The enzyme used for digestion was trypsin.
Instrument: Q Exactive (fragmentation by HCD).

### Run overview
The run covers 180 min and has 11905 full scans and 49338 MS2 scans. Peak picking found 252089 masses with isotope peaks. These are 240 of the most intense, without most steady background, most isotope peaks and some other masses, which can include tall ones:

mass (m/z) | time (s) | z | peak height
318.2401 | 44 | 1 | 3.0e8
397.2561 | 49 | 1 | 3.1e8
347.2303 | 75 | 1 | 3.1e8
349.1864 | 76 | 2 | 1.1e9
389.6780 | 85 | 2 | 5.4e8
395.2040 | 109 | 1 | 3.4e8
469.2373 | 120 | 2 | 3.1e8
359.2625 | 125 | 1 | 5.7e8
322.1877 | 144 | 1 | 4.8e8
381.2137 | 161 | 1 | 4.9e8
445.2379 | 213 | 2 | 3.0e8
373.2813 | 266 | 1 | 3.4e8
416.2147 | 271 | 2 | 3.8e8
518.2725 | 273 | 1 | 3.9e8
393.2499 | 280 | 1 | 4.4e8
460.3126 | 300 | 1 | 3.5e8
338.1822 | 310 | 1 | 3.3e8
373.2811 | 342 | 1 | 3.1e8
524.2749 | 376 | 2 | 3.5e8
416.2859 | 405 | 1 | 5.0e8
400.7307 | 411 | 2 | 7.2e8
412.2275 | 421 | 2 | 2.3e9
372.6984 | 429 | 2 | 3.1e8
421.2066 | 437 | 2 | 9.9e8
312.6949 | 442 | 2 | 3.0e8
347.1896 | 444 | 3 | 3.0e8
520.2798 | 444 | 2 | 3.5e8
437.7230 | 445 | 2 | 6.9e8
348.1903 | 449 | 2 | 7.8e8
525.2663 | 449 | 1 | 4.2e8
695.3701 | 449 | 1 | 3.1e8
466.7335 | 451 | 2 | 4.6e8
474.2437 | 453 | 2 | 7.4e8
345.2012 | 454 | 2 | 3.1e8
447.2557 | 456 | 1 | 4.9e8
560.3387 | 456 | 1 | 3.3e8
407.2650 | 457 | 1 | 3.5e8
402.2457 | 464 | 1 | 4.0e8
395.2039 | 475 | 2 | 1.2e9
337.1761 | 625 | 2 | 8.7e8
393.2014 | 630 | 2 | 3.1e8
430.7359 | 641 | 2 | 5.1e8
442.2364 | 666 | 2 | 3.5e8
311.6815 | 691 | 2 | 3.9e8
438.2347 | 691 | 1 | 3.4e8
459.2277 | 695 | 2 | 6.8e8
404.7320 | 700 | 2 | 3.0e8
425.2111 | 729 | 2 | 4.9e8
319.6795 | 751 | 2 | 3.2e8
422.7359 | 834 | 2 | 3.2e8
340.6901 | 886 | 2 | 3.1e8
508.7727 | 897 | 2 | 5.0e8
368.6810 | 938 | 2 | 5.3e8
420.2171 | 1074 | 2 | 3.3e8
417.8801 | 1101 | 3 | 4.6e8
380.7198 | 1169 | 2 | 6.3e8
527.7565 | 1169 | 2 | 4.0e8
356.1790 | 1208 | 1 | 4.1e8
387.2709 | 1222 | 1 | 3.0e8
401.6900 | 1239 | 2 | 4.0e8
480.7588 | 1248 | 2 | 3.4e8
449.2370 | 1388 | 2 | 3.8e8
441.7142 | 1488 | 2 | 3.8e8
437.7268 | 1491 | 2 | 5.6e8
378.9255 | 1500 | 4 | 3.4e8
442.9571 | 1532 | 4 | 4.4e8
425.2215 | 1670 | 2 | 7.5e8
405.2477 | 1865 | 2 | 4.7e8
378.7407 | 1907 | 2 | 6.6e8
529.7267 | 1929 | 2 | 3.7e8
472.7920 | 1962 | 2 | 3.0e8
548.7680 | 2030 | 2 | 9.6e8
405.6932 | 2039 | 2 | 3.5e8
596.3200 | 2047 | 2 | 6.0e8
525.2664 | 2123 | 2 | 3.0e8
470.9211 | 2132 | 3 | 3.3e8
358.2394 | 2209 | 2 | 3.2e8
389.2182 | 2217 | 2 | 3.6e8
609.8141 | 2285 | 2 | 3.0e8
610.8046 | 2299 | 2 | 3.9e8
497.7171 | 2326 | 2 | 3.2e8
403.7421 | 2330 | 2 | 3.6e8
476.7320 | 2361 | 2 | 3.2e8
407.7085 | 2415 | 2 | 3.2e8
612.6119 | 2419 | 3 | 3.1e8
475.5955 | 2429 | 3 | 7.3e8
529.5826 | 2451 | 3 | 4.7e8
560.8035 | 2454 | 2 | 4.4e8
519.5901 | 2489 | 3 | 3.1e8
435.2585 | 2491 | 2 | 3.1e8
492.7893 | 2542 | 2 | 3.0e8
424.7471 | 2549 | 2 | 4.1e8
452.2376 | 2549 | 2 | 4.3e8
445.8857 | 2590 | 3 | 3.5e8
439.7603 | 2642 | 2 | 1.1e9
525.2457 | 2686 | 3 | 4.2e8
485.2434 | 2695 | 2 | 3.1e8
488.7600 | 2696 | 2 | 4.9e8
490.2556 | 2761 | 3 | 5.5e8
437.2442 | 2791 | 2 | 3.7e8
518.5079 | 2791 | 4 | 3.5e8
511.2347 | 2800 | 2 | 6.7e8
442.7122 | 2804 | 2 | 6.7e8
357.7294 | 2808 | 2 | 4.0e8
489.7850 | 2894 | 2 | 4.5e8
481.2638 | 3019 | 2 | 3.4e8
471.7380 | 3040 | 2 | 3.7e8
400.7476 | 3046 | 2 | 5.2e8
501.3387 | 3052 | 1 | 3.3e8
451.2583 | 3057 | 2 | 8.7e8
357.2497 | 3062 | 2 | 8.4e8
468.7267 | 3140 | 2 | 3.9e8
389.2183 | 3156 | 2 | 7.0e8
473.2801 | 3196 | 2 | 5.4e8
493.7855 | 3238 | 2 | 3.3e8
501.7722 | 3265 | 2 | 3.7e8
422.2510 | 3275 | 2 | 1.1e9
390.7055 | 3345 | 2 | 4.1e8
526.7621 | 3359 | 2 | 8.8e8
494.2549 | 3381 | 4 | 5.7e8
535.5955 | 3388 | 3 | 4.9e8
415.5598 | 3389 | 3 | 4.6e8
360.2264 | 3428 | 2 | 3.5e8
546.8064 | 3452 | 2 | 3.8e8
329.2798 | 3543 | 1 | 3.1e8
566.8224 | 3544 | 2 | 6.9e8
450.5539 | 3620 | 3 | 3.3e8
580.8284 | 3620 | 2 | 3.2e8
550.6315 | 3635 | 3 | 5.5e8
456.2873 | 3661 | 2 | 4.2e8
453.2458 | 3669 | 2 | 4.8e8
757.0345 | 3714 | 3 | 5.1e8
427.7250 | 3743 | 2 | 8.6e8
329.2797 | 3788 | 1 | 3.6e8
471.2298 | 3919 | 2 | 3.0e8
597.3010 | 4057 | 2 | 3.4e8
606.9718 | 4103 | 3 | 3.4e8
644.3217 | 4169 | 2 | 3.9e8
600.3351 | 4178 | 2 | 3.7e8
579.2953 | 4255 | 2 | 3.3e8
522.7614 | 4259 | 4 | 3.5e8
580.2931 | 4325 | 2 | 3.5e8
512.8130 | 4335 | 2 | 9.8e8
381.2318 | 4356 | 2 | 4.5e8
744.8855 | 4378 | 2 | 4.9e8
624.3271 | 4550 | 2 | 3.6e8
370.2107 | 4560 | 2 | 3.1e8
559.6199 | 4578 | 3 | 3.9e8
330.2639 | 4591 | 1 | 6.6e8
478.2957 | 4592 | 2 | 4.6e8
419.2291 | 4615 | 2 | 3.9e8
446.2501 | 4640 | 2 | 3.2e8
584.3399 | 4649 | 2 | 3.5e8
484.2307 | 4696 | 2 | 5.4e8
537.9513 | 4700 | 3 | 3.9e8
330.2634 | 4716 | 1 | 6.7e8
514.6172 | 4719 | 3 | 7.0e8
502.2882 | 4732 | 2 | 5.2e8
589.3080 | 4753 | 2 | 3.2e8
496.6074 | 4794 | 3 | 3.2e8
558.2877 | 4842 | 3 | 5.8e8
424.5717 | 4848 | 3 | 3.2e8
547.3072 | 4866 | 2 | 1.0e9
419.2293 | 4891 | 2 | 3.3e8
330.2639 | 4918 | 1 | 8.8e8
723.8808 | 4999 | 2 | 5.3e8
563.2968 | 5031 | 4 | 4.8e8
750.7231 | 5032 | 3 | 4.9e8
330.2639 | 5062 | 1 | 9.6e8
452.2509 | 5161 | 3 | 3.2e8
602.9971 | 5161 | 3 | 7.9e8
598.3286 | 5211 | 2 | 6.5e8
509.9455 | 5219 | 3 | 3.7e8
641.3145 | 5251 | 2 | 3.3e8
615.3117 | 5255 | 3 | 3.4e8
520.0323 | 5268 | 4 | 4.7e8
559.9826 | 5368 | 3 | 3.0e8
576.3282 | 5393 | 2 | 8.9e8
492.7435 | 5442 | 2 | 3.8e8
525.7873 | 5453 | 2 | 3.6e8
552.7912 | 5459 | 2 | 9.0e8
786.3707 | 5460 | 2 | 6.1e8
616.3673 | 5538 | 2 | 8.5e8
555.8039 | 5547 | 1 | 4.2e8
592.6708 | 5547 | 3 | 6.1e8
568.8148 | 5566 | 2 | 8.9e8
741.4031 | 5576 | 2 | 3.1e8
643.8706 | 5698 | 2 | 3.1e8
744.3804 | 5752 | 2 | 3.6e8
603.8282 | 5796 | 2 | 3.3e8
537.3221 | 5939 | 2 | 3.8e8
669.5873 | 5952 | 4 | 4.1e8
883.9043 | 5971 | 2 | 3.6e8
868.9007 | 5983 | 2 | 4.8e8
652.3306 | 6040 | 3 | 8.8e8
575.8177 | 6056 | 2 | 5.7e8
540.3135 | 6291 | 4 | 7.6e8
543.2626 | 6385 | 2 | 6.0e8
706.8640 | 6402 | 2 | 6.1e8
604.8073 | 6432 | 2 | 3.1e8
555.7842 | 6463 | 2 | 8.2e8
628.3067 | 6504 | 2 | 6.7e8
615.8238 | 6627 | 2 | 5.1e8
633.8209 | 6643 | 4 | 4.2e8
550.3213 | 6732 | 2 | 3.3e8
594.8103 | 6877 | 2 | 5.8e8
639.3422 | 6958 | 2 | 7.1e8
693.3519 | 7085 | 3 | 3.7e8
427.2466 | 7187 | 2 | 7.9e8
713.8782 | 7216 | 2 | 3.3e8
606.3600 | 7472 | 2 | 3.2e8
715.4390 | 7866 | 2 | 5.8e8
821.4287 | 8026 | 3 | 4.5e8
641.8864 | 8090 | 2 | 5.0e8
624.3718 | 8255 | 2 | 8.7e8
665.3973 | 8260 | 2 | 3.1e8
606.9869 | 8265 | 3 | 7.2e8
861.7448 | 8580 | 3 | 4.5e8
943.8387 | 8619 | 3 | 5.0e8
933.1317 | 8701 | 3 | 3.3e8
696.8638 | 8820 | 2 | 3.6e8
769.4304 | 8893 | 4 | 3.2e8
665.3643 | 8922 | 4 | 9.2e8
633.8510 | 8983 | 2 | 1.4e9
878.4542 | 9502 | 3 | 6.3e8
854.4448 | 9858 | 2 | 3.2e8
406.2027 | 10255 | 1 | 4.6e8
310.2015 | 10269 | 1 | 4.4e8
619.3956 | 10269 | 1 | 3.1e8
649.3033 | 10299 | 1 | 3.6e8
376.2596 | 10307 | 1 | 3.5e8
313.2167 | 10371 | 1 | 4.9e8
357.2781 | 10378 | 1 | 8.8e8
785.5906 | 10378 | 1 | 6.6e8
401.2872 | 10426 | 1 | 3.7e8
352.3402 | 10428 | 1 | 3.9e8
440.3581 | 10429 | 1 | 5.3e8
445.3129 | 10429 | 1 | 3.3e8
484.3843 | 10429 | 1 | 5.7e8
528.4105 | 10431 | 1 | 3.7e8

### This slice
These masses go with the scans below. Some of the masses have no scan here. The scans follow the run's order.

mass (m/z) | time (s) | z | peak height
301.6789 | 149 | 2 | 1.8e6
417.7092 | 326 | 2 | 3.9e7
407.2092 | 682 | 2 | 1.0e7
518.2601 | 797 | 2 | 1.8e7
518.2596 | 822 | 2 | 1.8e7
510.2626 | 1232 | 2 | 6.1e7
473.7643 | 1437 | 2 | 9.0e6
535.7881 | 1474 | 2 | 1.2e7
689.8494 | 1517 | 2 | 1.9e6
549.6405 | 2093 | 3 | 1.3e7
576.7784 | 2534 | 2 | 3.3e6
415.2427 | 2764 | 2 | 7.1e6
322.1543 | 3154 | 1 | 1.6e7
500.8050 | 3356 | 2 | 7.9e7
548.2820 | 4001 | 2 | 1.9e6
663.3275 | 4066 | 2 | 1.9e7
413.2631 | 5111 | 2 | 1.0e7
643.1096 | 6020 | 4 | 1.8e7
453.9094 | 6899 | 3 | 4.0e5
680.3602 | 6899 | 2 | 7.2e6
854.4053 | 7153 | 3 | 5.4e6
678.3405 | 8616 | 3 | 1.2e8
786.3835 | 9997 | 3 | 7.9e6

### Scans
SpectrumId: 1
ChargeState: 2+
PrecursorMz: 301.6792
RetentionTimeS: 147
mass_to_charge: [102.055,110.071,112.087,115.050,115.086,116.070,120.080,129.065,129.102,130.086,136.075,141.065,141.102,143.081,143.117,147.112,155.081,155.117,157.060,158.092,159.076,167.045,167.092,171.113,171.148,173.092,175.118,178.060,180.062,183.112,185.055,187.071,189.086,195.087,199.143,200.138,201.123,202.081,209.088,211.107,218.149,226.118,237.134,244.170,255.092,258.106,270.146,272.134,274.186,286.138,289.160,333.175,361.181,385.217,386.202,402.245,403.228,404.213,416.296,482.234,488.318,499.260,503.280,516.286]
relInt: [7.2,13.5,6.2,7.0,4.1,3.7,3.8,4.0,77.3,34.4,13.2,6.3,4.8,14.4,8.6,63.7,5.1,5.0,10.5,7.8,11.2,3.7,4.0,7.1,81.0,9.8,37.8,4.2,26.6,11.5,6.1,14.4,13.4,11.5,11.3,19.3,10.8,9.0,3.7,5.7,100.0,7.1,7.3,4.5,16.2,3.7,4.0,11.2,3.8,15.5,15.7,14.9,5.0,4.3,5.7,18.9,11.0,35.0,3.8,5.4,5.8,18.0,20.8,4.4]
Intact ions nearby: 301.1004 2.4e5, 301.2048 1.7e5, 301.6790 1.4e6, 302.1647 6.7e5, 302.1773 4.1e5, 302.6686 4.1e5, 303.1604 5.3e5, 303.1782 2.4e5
Peptide call: unidentified

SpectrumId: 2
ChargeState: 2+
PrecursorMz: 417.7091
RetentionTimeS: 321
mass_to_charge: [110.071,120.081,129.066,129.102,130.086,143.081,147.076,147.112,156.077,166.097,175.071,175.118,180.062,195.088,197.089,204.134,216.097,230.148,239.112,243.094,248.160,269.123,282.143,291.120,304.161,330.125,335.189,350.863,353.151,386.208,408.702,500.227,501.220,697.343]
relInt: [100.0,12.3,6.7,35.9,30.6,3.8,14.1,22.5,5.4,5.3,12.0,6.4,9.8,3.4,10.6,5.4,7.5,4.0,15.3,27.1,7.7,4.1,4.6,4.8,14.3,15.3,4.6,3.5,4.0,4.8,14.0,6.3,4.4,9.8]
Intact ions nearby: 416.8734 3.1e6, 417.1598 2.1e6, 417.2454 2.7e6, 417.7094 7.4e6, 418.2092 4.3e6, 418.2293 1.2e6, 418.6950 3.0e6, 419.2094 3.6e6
Peptide call: HTNFSTK
Confidence: 90%
Assignments: immonium H at 110.07, immonium F at 120.08, y1-H2O at 129.10, y1-NH3 at 130.09, y1 at 147.11, TN internal at 216.10, y2-H2O at 230.15, b2 at 239.11, y2 at 248.16, y3 at 335.19, b3 at 353.15, parent-H2O++ at 408.70, b4 at 500.23, y6 at 697.34

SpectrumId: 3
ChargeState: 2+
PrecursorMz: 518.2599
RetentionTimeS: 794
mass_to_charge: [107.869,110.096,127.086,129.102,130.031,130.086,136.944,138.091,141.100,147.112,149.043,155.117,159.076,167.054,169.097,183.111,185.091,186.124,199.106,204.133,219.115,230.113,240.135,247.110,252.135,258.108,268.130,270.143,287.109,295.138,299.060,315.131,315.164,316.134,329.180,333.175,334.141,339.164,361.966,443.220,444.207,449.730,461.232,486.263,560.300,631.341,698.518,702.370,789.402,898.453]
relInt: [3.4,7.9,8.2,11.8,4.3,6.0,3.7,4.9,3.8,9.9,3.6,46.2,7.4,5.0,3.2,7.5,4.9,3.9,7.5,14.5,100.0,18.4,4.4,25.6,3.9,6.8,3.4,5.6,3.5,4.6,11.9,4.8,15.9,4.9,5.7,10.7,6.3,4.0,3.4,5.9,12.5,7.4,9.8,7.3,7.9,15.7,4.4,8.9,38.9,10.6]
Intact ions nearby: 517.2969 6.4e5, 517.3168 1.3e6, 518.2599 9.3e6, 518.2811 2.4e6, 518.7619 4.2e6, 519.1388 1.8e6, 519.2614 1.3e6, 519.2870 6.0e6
Peptide call: M(ox)VSAAVQEGK
Confidence: 99%
Assignments: y1-H2O at 129.10, y1-NH3 at 130.09, y1 at 147.11, SA internal at 159.08, b2-CH4SO at 183.11, y2-H2O at 186.12, y2 at 204.13, a2 at 219.12, SAA internal at 230.11, b2 at 247.11, QE internal at 258.11, b3-CH4SO at 270.14, y3-H2O at 315.16, b3-H2O at 316.13, VSAA internal at 329.18, y3 at 333.18, b3 at 334.14, y4-H2O at 443.22, y4-NH3 at 444.21, y4 at 461.23, y5 at 560.30, y6 at 631.34, y7 at 702.37, y8 at 789.40

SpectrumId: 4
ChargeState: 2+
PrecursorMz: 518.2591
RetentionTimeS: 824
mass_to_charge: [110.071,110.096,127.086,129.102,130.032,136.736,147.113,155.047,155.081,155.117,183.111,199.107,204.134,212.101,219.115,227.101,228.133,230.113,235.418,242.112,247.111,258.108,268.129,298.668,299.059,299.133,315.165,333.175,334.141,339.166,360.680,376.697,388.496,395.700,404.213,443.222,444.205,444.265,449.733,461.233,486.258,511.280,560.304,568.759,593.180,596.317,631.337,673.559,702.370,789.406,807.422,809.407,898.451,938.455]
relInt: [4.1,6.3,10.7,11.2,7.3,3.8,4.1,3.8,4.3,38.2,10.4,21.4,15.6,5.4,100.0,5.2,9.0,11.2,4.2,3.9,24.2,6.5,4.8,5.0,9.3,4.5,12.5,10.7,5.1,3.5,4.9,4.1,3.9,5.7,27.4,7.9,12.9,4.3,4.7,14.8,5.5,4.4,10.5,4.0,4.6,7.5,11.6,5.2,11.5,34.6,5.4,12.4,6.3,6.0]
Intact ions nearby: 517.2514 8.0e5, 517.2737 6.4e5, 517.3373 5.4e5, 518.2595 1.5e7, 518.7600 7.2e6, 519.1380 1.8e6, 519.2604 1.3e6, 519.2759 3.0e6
The same precursor as scan 3. Shared peaks include scan 3's y1, y2, y3, y4, y5, y6, y7 and y8.
Peptide call: M(ox)VSAAVQEGK
Confidence: 99%
Assignments: y1-H2O at 129.10, y1 at 147.11, b2-CH4SO at 183.11, y2 at 204.13, SAA-H2O internal at 212.10, a2 at 219.12, VQ internal at 228.13, SAA internal at 230.11, b2 at 247.11, QE internal at 258.11, y3-H2O at 315.17, y3 at 333.18, b3 at 334.14, y4-H2O at 443.22, y4-NH3 at 444.21, y4 at 461.23, parent-CH4SO++ at 486.26, y5 at 560.30, y6 at 631.34, y7 at 702.37, y8 at 789.41

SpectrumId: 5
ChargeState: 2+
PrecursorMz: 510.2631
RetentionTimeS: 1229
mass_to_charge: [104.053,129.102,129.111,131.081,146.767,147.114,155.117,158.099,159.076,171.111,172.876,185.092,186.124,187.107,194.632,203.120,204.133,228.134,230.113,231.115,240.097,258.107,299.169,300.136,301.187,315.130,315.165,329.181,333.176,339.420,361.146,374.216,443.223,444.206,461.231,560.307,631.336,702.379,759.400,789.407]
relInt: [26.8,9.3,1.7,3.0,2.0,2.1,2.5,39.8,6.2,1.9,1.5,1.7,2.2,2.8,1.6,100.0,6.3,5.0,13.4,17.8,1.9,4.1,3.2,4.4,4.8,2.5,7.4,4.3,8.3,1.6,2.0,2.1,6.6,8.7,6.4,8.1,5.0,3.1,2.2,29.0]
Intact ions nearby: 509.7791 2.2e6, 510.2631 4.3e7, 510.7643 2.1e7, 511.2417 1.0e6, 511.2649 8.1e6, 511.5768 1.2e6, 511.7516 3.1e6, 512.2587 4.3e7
Relative to scan 4, the neutral mass is about 15.99 Da lighter. Shared peaks include scan 4's y1, y2, y3, y4, y5, y6, y7 and y8. Shifted by that mass: that scan's b2 to 231.12.
Peptide call: MVSAAVQEGK
Confidence: 99%
Assignments: immonium M at 104.05, y1-H2O at 129.10, SA-CO internal at 131.08, y1 at 147.11, SA internal at 159.08, AV internal at 171.11, y2-H2O at 186.12, y2-NH3 at 187.11, a2 at 203.12, y2 at 204.13, VQ internal at 228.13, SAA internal at 230.11, b2 at 231.12, QE-H2O internal at 240.10, QE internal at 258.11, AVQ internal at 299.17, b3-H2O at 300.14, QEG internal at 315.13, y3-H2O at 315.17, VSAA internal at 329.18, y3 at 333.18, y4-H2O at 443.22, y4-NH3 at 444.21, y4 at 461.23, y5 at 560.31, y6 at 631.34, y7 at 702.38, y8 at 789.41

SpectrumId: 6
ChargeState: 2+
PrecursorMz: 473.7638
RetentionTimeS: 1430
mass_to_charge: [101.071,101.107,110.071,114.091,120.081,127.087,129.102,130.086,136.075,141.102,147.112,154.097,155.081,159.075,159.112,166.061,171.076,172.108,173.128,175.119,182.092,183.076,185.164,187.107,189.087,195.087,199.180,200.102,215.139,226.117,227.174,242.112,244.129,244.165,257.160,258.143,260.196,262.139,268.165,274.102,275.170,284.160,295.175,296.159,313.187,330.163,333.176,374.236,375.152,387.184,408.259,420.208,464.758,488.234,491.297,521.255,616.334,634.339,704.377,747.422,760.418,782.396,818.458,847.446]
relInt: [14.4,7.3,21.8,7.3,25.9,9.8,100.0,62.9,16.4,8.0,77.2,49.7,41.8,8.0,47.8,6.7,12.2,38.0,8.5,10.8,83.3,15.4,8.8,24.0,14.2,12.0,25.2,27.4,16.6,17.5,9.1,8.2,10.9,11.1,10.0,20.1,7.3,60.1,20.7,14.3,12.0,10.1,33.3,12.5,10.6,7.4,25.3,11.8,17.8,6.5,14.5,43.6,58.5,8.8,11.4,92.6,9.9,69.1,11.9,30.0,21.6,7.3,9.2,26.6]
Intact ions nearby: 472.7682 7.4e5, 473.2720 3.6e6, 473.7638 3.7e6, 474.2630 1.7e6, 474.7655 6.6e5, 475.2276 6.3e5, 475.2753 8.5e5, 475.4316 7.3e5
Peptide call: QAILTSADK
Confidence: 99%
Assignments: a1 at 101.07, immonium K at 101.11, y1-H2O at 129.10, y1-NH3 at 130.09, y1 at 147.11, SA internal at 159.08, TS-H2O internal at 171.08, a2 at 172.11, b2-H2O at 182.09, b2-NH3 at 183.08, TS internal at 189.09, IL-CO internal at 199.18, b2 at 200.10, LT internal at 215.14, IL internal at 227.17, y2-H2O at 244.13, y2 at 262.14, SAD internal at 274.10, b3-H2O at 295.18, b3-NH3 at 296.16, b3 at 313.19, y3 at 333.18, TSAD internal at 375.15, b4-H2O at 408.26, y4 at 420.21, parent-H2O++ at 464.76, y5 at 521.26, y6-H2O at 616.33, y6 at 634.34, y7 at 747.42, b8-H2O at 782.40, y8 at 818.46

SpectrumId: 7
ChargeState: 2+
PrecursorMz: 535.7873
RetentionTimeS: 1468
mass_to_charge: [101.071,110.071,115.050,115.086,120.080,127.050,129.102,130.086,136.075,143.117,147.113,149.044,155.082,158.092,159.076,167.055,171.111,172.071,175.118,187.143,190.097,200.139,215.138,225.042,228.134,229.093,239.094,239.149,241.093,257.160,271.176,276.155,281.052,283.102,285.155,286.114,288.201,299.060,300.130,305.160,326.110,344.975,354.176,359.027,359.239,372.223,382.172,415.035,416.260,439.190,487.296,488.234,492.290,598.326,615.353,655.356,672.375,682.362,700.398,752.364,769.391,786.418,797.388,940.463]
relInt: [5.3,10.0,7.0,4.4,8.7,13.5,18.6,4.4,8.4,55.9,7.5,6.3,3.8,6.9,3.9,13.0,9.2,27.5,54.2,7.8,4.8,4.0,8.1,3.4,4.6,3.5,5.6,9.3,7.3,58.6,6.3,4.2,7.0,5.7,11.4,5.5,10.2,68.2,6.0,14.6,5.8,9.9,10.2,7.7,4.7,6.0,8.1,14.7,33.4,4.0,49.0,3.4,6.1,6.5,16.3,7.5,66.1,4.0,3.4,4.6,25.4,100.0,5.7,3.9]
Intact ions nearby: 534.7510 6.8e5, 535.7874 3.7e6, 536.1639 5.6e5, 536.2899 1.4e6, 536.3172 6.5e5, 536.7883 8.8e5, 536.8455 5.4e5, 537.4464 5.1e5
Peptide call: GGGINGQAGAIR
Confidence: 99%
Assignments: immonium Q at 101.07, b2 at 115.05, GI-CO internal at 143.12, y1-NH3 at 158.09, GI internal at 171.11, b3 at 172.07, y1 at 175.12, IN-CO internal at 200.14, IN internal at 228.13, a4 at 257.16, y2-NH3 at 271.18, b4 at 285.16, y2 at 288.20, NGQ internal at 300.13, y3 at 359.24, b5-NH3 at 382.17, y4 at 416.26, b6-NH3 at 439.19, y5 at 487.30, y6-NH3 at 598.33, y6 at 615.35, y7 at 672.38, y8-NH3 at 769.39, y8 at 786.42

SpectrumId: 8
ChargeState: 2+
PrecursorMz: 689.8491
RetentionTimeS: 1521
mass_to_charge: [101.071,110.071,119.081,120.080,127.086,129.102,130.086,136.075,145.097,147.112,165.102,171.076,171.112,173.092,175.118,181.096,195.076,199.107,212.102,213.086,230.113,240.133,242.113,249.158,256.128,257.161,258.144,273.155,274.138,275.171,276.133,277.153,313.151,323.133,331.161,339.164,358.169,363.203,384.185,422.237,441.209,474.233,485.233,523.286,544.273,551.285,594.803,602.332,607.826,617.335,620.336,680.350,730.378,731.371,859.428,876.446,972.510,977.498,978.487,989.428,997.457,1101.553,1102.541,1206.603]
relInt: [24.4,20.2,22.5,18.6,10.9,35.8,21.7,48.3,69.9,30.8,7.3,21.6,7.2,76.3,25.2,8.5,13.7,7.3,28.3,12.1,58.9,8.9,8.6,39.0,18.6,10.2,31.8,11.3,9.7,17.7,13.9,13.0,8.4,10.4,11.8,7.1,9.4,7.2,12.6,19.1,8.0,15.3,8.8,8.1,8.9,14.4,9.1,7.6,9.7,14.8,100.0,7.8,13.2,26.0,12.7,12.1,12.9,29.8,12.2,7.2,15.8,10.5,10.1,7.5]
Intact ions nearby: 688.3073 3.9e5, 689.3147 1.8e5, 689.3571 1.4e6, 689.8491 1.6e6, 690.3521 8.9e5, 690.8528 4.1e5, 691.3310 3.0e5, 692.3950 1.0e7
Peptide call: TATQTQQPTFQK
Confidence: 99%
Assignments: immonium Q at 101.07, immonium F at 120.08, y1-H2O at 129.10, y1-NH3 at 130.09, a2 at 145.10, y1 at 147.11, PT-CO internal at 171.11, b2 at 173.09, PT-H2O internal at 181.10, PT internal at 199.11, TQ-H2O internal at 212.10, TQ internal at 230.11, b3-H2O at 256.13, y2-H2O at 257.16, y2-NH3 at 258.14, b3 at 274.14, y2 at 275.17, FQ internal at 276.13, TQT-H2O internal at 313.15, TQT internal at 331.16, QTQ internal at 358.17, b4-H2O at 384.19, y3 at 422.24, QPTF internal at 474.23, b5-H2O at 485.23, y4 at 523.29, y9-H2O++ at 544.27, y10-H2O++ at 594.80, y5-H2O at 602.33, y5 at 620.34, y6-H2O at 730.38, y6-NH3 at 731.37, y7-NH3 at 859.43, y7 at 876.45, y8 at 977.50, y10 at 1206.60

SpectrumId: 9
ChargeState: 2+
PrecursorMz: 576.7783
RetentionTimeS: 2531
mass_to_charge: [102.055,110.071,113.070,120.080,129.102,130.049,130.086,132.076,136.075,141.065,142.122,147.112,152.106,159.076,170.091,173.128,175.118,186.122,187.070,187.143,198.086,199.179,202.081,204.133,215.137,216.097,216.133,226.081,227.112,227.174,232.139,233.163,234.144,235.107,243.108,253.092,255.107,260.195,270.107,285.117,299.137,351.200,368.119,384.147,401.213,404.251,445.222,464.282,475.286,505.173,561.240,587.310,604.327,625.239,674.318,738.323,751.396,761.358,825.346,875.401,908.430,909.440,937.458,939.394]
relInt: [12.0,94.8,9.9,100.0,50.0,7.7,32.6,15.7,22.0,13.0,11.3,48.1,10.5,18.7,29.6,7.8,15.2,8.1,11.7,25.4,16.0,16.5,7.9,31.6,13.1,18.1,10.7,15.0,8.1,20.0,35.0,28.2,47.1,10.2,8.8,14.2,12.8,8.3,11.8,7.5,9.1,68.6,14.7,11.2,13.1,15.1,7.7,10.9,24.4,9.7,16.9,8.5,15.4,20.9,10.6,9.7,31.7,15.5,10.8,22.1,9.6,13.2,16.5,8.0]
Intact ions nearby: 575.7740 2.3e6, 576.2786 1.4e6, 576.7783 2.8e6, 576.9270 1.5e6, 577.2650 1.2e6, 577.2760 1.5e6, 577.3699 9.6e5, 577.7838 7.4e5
Peptide call: GGTGEFEAGISK
Confidence: 99%
Assignments: immonium E at 102.06, immonium F at 120.08, y1-H2O at 129.10, y1-NH3 at 130.09, y1 at 147.11, b3-H2O at 198.09, b3 at 216.10, y2-H2O at 216.13, y2 at 234.14, b4-H2O at 255.11, b5-H2O at 384.15, y4 at 404.25, y5 at 475.29, y6 at 604.33, y7 at 751.40, y9 at 937.46

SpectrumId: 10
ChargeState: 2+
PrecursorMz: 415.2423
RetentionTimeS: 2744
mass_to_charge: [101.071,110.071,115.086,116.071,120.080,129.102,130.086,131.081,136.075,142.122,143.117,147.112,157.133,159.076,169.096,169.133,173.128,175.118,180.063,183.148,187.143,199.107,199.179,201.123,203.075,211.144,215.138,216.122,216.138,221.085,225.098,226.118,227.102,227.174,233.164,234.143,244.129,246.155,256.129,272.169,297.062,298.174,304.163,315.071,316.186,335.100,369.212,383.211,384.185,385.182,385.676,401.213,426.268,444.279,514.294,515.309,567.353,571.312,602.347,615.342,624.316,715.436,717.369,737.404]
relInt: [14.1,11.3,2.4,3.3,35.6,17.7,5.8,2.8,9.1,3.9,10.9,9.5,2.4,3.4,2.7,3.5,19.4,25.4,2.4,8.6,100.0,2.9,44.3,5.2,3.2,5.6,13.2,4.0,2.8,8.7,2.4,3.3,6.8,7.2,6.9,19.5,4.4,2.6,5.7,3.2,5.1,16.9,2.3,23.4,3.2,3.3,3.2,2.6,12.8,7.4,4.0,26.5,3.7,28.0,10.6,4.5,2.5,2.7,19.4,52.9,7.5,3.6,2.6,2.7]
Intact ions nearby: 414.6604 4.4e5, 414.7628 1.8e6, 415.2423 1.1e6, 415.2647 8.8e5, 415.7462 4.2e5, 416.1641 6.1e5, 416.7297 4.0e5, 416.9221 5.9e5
Peptide call: TLTLPER
Confidence: 95%
Assignments: y1 at 175.12, a2 at 187.14, b2 at 215.14, b3-H2O at 298.17, y2 at 304.16, b3 at 316.19, y3-NH3 at 384.19, y3 at 401.21, y4 at 514.29, y5 at 615.34

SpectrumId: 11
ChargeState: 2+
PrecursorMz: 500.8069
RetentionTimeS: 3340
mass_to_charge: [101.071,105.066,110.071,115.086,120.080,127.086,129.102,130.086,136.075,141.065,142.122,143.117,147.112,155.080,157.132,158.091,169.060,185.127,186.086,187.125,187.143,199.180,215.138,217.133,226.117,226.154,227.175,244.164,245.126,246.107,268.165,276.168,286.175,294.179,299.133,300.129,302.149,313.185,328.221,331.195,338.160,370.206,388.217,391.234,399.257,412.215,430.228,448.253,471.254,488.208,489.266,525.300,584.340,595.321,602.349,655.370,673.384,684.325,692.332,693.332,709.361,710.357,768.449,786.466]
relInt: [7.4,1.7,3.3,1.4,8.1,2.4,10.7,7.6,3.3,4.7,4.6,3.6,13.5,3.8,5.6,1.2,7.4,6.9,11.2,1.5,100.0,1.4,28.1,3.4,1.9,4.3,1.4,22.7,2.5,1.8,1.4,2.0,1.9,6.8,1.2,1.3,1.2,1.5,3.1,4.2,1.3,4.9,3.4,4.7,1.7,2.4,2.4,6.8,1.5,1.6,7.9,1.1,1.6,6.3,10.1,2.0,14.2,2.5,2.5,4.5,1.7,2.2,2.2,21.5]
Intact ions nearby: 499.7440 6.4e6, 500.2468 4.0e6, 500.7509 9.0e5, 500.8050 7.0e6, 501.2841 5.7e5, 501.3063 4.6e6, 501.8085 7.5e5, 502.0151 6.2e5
Peptide call: TIIAITGSPK
Confidence: 99%
Assignments: y1-H2O at 129.10, y1-NH3 at 130.09, y1 at 147.11, IA-CO internal at 157.13, IA internal at 185.13, a2 at 187.14, II-CO internal at 199.18, b2 at 215.14, y2-H2O at 226.15, II internal at 227.18, y2 at 244.16, TGS internal at 246.11, AIT-H2O internal at 268.17, AIT internal at 286.18, y3-H2O at 313.19, b3 at 328.22, y3 at 331.20, y4-H2O at 370.21, y4 at 388.22, b4 at 399.26, y5-H2O at 471.25, y5 at 489.27, y6-H2O at 584.34, y6 at 602.35, y7-H2O at 655.37, y7 at 673.38, y8-H2O at 768.45, y8 at 786.47

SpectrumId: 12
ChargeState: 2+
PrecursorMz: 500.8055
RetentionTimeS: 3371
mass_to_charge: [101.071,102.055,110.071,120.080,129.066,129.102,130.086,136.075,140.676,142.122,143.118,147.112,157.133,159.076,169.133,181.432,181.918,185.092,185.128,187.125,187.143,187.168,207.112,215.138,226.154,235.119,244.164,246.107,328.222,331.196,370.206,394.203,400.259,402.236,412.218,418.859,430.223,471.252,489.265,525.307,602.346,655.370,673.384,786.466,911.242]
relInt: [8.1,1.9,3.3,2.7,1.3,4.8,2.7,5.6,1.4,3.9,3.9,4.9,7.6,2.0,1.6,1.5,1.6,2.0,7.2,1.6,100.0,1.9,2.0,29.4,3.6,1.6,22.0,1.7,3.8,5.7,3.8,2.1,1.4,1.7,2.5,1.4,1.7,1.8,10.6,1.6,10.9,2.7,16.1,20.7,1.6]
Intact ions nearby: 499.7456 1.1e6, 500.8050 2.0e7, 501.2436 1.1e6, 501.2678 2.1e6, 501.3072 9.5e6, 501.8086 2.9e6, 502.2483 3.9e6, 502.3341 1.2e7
Same precursor as scan 11. Recurring here: that scan's b3, y1, y2, y3, y5, y6, y7 and y8.
Peptide call: TIIAITGSPK
Confidence: 99%
Assignments: y1-H2O at 129.10, y1-NH3 at 130.09, y1 at 147.11, IA-CO internal at 157.13, TG internal at 159.08, SP internal at 185.09, IA internal at 185.13, a2 at 187.14, b2 at 215.14, y2-H2O at 226.15, y2 at 244.16, TGS internal at 246.11, b3 at 328.22, y3 at 331.20, y4-H2O at 370.21, y5-H2O at 471.25, y5 at 489.27, y6 at 602.35, y7-H2O at 655.37, y7 at 673.38, y8 at 786.47

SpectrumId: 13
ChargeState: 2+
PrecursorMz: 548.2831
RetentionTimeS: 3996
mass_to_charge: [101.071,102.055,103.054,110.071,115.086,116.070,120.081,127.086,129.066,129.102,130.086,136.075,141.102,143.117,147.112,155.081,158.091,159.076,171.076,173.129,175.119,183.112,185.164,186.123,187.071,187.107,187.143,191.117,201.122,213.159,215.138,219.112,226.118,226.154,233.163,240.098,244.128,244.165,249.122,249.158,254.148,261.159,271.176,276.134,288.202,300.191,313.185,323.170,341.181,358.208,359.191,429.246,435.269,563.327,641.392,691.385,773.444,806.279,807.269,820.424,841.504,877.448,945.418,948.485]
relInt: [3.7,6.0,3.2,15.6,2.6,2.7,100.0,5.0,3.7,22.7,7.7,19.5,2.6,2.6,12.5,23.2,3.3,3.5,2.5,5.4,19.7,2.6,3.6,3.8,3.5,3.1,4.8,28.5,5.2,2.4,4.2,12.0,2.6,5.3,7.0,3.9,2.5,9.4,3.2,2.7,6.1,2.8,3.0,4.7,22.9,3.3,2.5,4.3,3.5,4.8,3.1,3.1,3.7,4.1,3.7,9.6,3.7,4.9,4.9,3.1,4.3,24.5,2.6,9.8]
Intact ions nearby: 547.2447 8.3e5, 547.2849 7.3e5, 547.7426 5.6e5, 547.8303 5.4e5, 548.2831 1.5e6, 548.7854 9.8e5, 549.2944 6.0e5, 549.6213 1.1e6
Peptide call: FAGEQQFLR
Confidence: 99%
Assignments: immonium Q at 101.07, immonium E at 102.06, immonium F at 120.08, AG internal at 129.07, y1-NH3 at 158.09, GE-CO internal at 159.08, y1 at 175.12, GE internal at 187.07, a2 at 191.12, b2 at 219.11, FL-CO internal at 233.16, FL internal at 261.16, y2-NH3 at 271.18, b3 at 276.13, y2 at 288.20, y3 at 435.27, y4 at 563.33, y5 at 691.39, y6 at 820.42, y7 at 877.45, y8 at 948.49

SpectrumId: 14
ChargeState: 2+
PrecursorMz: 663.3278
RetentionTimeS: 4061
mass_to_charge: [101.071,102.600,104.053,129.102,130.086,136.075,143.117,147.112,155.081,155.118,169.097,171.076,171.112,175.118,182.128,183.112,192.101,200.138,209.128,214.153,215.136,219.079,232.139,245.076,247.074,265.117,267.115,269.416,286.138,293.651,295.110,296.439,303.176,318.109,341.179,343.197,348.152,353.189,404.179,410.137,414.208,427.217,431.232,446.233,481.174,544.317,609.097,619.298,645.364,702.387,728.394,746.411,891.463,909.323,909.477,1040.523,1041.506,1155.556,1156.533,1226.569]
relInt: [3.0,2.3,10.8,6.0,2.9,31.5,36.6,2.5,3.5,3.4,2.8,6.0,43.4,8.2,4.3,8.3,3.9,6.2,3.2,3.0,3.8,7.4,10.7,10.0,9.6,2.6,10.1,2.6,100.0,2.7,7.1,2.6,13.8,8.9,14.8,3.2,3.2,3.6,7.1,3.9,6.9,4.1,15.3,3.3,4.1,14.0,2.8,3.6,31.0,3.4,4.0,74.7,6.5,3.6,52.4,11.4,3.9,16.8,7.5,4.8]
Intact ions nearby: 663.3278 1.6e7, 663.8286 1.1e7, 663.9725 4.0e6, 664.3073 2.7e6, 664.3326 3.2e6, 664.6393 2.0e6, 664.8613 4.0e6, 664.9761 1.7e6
Peptide call: VADMYTTLQAGR
Confidence: 99%
Assignments: immonium Q at 101.07, immonium M at 104.05, immonium Y at 136.08, a2 at 143.12, b2 at 171.11, y1 at 175.12, TL internal at 215.14, DM-CO internal at 219.08, y2 at 232.14, DM internal at 247.07, YT internal at 265.12, MY-CO internal at 267.12, b3 at 286.14, MY internal at 295.11, y3 at 303.18, ADM internal at 318.11, TLQ internal at 343.20, DMY internal at 410.14, y4-NH3 at 414.21, y4 at 431.23, y8-H2O++ at 446.23, ADMY internal at 481.17, y5 at 544.32, y6 at 645.36, y7-H2O at 728.39, y7 at 746.41, y8-H2O at 891.46, y8 at 909.48, y9 at 1040.52, y11 at 1226.57

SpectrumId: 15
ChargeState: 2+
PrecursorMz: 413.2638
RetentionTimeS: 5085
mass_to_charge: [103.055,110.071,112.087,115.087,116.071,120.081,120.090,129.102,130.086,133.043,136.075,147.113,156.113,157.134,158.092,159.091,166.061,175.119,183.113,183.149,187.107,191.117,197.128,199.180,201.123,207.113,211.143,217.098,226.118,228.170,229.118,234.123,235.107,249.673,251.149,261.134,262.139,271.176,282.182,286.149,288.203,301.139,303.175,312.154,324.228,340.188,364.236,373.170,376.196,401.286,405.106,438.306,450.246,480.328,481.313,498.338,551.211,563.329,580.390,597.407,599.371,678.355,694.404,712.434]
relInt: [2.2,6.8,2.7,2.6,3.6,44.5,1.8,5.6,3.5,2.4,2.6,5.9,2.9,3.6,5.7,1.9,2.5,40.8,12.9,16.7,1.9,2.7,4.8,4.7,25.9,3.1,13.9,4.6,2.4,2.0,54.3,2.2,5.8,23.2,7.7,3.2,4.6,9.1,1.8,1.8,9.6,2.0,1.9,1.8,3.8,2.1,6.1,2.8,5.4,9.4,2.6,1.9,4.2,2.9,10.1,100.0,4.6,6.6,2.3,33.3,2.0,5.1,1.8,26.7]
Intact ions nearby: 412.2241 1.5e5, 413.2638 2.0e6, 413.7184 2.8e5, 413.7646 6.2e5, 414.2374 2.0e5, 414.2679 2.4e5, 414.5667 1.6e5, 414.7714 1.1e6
Peptide call: IDVPILR
Confidence: 99%
Assignments: immonium R-NH3 at 112.09, y1-NH3 at 158.09, y1 at 175.12, PI-CO internal at 183.15, VP internal at 197.13, a2 at 201.12, PI internal at 211.14, b2 at 229.12, y4++ at 249.67, y2-NH3 at 271.18, y2 at 288.20, DVP internal at 312.15, PIL internal at 324.23, y3 at 401.29, y4-H2O at 480.33, y4-NH3 at 481.31, y4 at 498.34, y5 at 597.41, y6 at 712.43

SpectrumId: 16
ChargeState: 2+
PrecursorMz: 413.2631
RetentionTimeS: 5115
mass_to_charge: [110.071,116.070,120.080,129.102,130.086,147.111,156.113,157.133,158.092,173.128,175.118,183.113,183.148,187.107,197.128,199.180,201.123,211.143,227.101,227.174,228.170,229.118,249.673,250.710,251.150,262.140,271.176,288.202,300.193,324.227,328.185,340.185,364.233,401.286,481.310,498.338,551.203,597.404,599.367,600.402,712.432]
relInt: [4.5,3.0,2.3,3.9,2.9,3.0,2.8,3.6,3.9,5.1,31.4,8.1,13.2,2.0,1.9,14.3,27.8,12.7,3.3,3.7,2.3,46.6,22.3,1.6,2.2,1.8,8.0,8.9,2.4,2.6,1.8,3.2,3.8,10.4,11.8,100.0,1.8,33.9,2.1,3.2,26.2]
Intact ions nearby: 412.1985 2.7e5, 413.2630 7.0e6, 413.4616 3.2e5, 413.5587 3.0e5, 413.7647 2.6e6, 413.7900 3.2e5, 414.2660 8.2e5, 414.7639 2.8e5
The same precursor as scan 15. Recurring here: scan 15's b2, y1, y2, y3, y4, y4++, y5 and y6.
Peptide call: IDVPILR
Confidence: 99%
Assignments: y1-NH3 at 158.09, y1 at 175.12, PI-CO internal at 183.15, VP internal at 197.13, IL-CO internal at 199.18, a2 at 201.12, PI internal at 211.14, IL internal at 227.17, b2 at 229.12, y4++ at 249.67, y2-NH3 at 271.18, y2 at 288.20, a3 at 300.19, PIL internal at 324.23, b3 at 328.19, y3 at 401.29, y4-NH3 at 481.31, y4 at 498.34, y5 at 597.40, y6 at 712.43

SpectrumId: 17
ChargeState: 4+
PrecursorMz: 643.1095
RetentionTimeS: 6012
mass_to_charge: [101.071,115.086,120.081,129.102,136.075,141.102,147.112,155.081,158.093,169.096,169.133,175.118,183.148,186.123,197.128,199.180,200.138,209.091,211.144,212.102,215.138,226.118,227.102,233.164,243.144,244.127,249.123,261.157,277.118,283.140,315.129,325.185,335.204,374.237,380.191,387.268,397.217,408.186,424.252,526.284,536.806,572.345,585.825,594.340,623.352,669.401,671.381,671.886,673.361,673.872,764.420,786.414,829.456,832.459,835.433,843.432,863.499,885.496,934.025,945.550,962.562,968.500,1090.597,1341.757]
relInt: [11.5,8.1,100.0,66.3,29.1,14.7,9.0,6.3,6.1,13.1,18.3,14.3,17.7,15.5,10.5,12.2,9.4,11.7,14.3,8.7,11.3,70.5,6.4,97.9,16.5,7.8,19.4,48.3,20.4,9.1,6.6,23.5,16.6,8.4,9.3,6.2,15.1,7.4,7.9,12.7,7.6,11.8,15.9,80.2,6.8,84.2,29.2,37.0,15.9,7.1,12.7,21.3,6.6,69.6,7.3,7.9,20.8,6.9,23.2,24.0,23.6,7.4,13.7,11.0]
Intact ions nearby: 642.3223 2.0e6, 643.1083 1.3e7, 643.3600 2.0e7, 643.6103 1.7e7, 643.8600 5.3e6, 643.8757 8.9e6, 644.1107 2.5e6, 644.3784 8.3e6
Peptide call: IFEANKPLLSDPNK(cam)IYPGQVLR
Confidence: 70%
Assignments: immonium Q at 101.07, immonium F at 120.08, immonium Y at 136.08, PG internal at 155.08, y1-NH3 at 158.09, y1 at 175.12, PL-CO internal at 183.15, PL internal at 211.14, PN internal at 212.10, a2 at 233.16, NK internal at 243.14, FE-CO internal at 249.12, b2 at 261.16, FE internal at 277.12, PGQ internal at 283.14, EAN internal at 315.13, y6++ at 335.20, y3 at 387.27, PNK(cam) internal at 397.22, PLLSD internal at 526.28, y5 at 572.35, y6 at 669.40, y11++ at 671.38, y11++ M+1 at 671.89, PNK(cam)IY internal at 673.36, y7 at 832.46, y15++ at 885.50, y16++ at 934.03, y8 at 945.55, y19++ at 1090.60, y11 at 1341.76

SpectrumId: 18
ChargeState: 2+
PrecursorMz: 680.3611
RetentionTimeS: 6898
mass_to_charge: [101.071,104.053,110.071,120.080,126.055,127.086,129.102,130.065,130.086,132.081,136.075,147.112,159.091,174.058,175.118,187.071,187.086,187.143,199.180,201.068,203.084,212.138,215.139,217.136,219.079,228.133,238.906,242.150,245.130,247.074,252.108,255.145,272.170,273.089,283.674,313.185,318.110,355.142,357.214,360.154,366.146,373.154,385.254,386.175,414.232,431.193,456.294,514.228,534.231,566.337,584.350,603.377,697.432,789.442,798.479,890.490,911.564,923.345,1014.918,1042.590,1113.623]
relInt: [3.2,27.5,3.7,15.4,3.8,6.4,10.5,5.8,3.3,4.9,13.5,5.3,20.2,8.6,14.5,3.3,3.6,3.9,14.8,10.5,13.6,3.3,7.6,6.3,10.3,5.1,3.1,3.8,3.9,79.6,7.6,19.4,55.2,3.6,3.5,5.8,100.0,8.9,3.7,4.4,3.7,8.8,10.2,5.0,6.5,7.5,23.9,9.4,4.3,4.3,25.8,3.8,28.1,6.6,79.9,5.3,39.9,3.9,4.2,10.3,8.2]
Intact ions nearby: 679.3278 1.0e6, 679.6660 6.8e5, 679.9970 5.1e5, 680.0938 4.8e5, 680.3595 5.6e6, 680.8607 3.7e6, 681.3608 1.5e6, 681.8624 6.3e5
Peptide call: MDAMLTLQALPR
Confidence: 99%
Assignments: immonium Q at 101.07, immonium M at 104.05, y1 at 175.12, DA internal at 187.07, LT-CO internal at 187.14, AM internal at 203.08, LT internal at 215.14, ML-CO internal at 217.14, a2 at 219.08, LQ internal at 242.15, ML internal at 245.13, b2 at 247.07, y2-NH3 at 255.15, y2 at 272.17, LQA internal at 313.19, b3 at 318.11, y3 at 385.25, TLQA internal at 414.23, DAML internal at 431.19, y4 at 456.29, y5 at 584.35, y6 at 697.43, y7 at 798.48, y8 at 911.56

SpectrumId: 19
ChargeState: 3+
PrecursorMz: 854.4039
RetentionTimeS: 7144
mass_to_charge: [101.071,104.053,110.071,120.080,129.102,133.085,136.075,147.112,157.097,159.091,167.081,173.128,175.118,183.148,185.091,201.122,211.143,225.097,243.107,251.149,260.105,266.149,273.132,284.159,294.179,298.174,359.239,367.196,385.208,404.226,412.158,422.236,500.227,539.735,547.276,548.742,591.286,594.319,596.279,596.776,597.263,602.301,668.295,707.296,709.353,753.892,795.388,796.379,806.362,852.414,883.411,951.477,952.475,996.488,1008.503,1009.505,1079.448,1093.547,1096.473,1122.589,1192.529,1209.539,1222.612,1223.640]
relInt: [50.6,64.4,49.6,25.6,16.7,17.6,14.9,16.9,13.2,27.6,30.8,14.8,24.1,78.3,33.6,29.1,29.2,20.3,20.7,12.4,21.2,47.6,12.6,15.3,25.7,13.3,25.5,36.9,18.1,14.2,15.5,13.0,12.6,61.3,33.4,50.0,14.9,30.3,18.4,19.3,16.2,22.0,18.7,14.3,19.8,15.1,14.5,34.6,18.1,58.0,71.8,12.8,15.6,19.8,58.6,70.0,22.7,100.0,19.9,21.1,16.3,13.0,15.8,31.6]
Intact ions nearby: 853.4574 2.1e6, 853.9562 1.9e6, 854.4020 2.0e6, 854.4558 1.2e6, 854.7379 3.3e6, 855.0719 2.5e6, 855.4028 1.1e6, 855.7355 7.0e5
Peptide call: QNWASHVSADLMQPLSSDTAQFK
Confidence: 99%
Assignments: a1 at 101.07, immonium M at 104.05, immonium H at 110.07, immonium F at 120.08, y1-H2O at 129.10, y1 at 147.11, immonium W at 159.09, LS-CO internal at 173.13, PL-CO internal at 183.15, LS internal at 201.12, PL internal at 211.14, b2-H2O at 225.10, b2 at 243.11, MQ internal at 260.11, y2 at 294.18, PLS internal at 298.17, PLSS internal at 385.21, y3-H2O at 404.23, b3-NH3 at 412.16, y3 at 422.24, b4 at 500.23, b10-H2O++ at 539.74, y10++ at 547.28, b10++ at 548.74, y5 at 594.32, b11-H2O++ at 596.28, b11-NH3++ at 596.78, y11-H2O++ at 602.30, y6 at 709.35, y7 at 796.38, b7-NH3 at 806.36, y8 at 883.41, y9 at 996.49, b10-NH3 at 1079.45, y10 at 1093.55, b10 at 1096.47, b11-NH3 at 1192.53

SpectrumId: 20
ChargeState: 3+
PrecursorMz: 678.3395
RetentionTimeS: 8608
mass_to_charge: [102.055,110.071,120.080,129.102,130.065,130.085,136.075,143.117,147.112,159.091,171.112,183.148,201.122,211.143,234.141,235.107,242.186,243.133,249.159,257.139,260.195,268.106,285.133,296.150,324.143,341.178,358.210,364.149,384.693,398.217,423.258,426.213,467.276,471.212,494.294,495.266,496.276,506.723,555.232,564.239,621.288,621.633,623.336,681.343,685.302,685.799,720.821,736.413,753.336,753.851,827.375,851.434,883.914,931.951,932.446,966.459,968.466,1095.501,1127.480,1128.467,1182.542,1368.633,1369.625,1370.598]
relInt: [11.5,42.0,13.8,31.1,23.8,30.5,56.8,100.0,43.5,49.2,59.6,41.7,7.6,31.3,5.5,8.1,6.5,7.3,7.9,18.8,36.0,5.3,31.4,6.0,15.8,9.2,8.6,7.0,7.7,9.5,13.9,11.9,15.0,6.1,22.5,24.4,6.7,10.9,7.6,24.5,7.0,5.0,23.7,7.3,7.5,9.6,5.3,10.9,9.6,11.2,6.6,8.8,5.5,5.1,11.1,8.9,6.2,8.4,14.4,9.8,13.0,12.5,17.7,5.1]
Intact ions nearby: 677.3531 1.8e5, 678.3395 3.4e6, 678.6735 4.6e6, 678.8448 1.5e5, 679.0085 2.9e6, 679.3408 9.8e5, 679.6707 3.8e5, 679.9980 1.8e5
Peptide call: VAPLFHWSEDDLEAYLK
Confidence: 99%
Assignments: immonium E at 102.06, immonium H at 110.07, immonium F at 120.08, y1-H2O at 129.10, y1-NH3 at 130.09, immonium Y at 136.08, a2 at 143.12, y1 at 147.11, immonium W at 159.09, b2 at 171.11, PL-CO internal at 183.15, PL internal at 211.14, AY internal at 235.11, y2-H2O at 242.19, LE internal at 243.13, FH-CO internal at 257.14, y2 at 260.20, FH internal at 285.13, HW-CO internal at 296.15, HW internal at 324.14, PLF internal at 358.21, EAY internal at 364.15, LFH internal at 398.22, y3 at 423.26, FHW internal at 471.21, y4 at 494.29, PLFH internal at 495.27, y15+++ at 621.63, y5 at 623.34, PLFHW internal at 681.34, y6 at 736.41, y12++ at 753.34, y7 at 851.43, y15++ at 931.95, y15++ M+1 at 932.45, y8 at 966.46, y9 at 1095.50, b10 at 1182.54, y11 at 1368.63, y11 M+1 at 1369.63

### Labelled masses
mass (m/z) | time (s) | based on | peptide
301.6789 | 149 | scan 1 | unlabelled
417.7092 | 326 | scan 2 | HTNFSTK
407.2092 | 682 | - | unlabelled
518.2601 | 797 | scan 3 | M(ox)VSAAVQEGK
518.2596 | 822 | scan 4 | M(ox)VSAAVQEGK
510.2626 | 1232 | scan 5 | MVSAAVQEGK
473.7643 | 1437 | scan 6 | QAILTSADK
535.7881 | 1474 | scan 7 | GGGINGQAGAIR
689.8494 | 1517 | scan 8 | TATQTQQPTFQK
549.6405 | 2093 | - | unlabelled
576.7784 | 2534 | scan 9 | GGTGEFEAGISK
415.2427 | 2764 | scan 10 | TLTLPER
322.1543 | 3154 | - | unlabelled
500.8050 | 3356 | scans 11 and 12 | TIIAITGSPK
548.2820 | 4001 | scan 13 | FAGEQQFLR
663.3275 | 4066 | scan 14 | VADMYTTLQAGR
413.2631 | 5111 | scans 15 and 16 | IDVPILR
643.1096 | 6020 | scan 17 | IFEANKPLLSDPNK(cam)IYPGQVLR (uncertain)
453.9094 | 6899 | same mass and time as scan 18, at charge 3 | MDAMLTLQALPR
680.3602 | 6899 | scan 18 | MDAMLTLQALPR
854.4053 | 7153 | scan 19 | QNWASHVSADLMQPLSSDTAQFK
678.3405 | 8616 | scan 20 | VAPLFHWSEDDLEAYLK
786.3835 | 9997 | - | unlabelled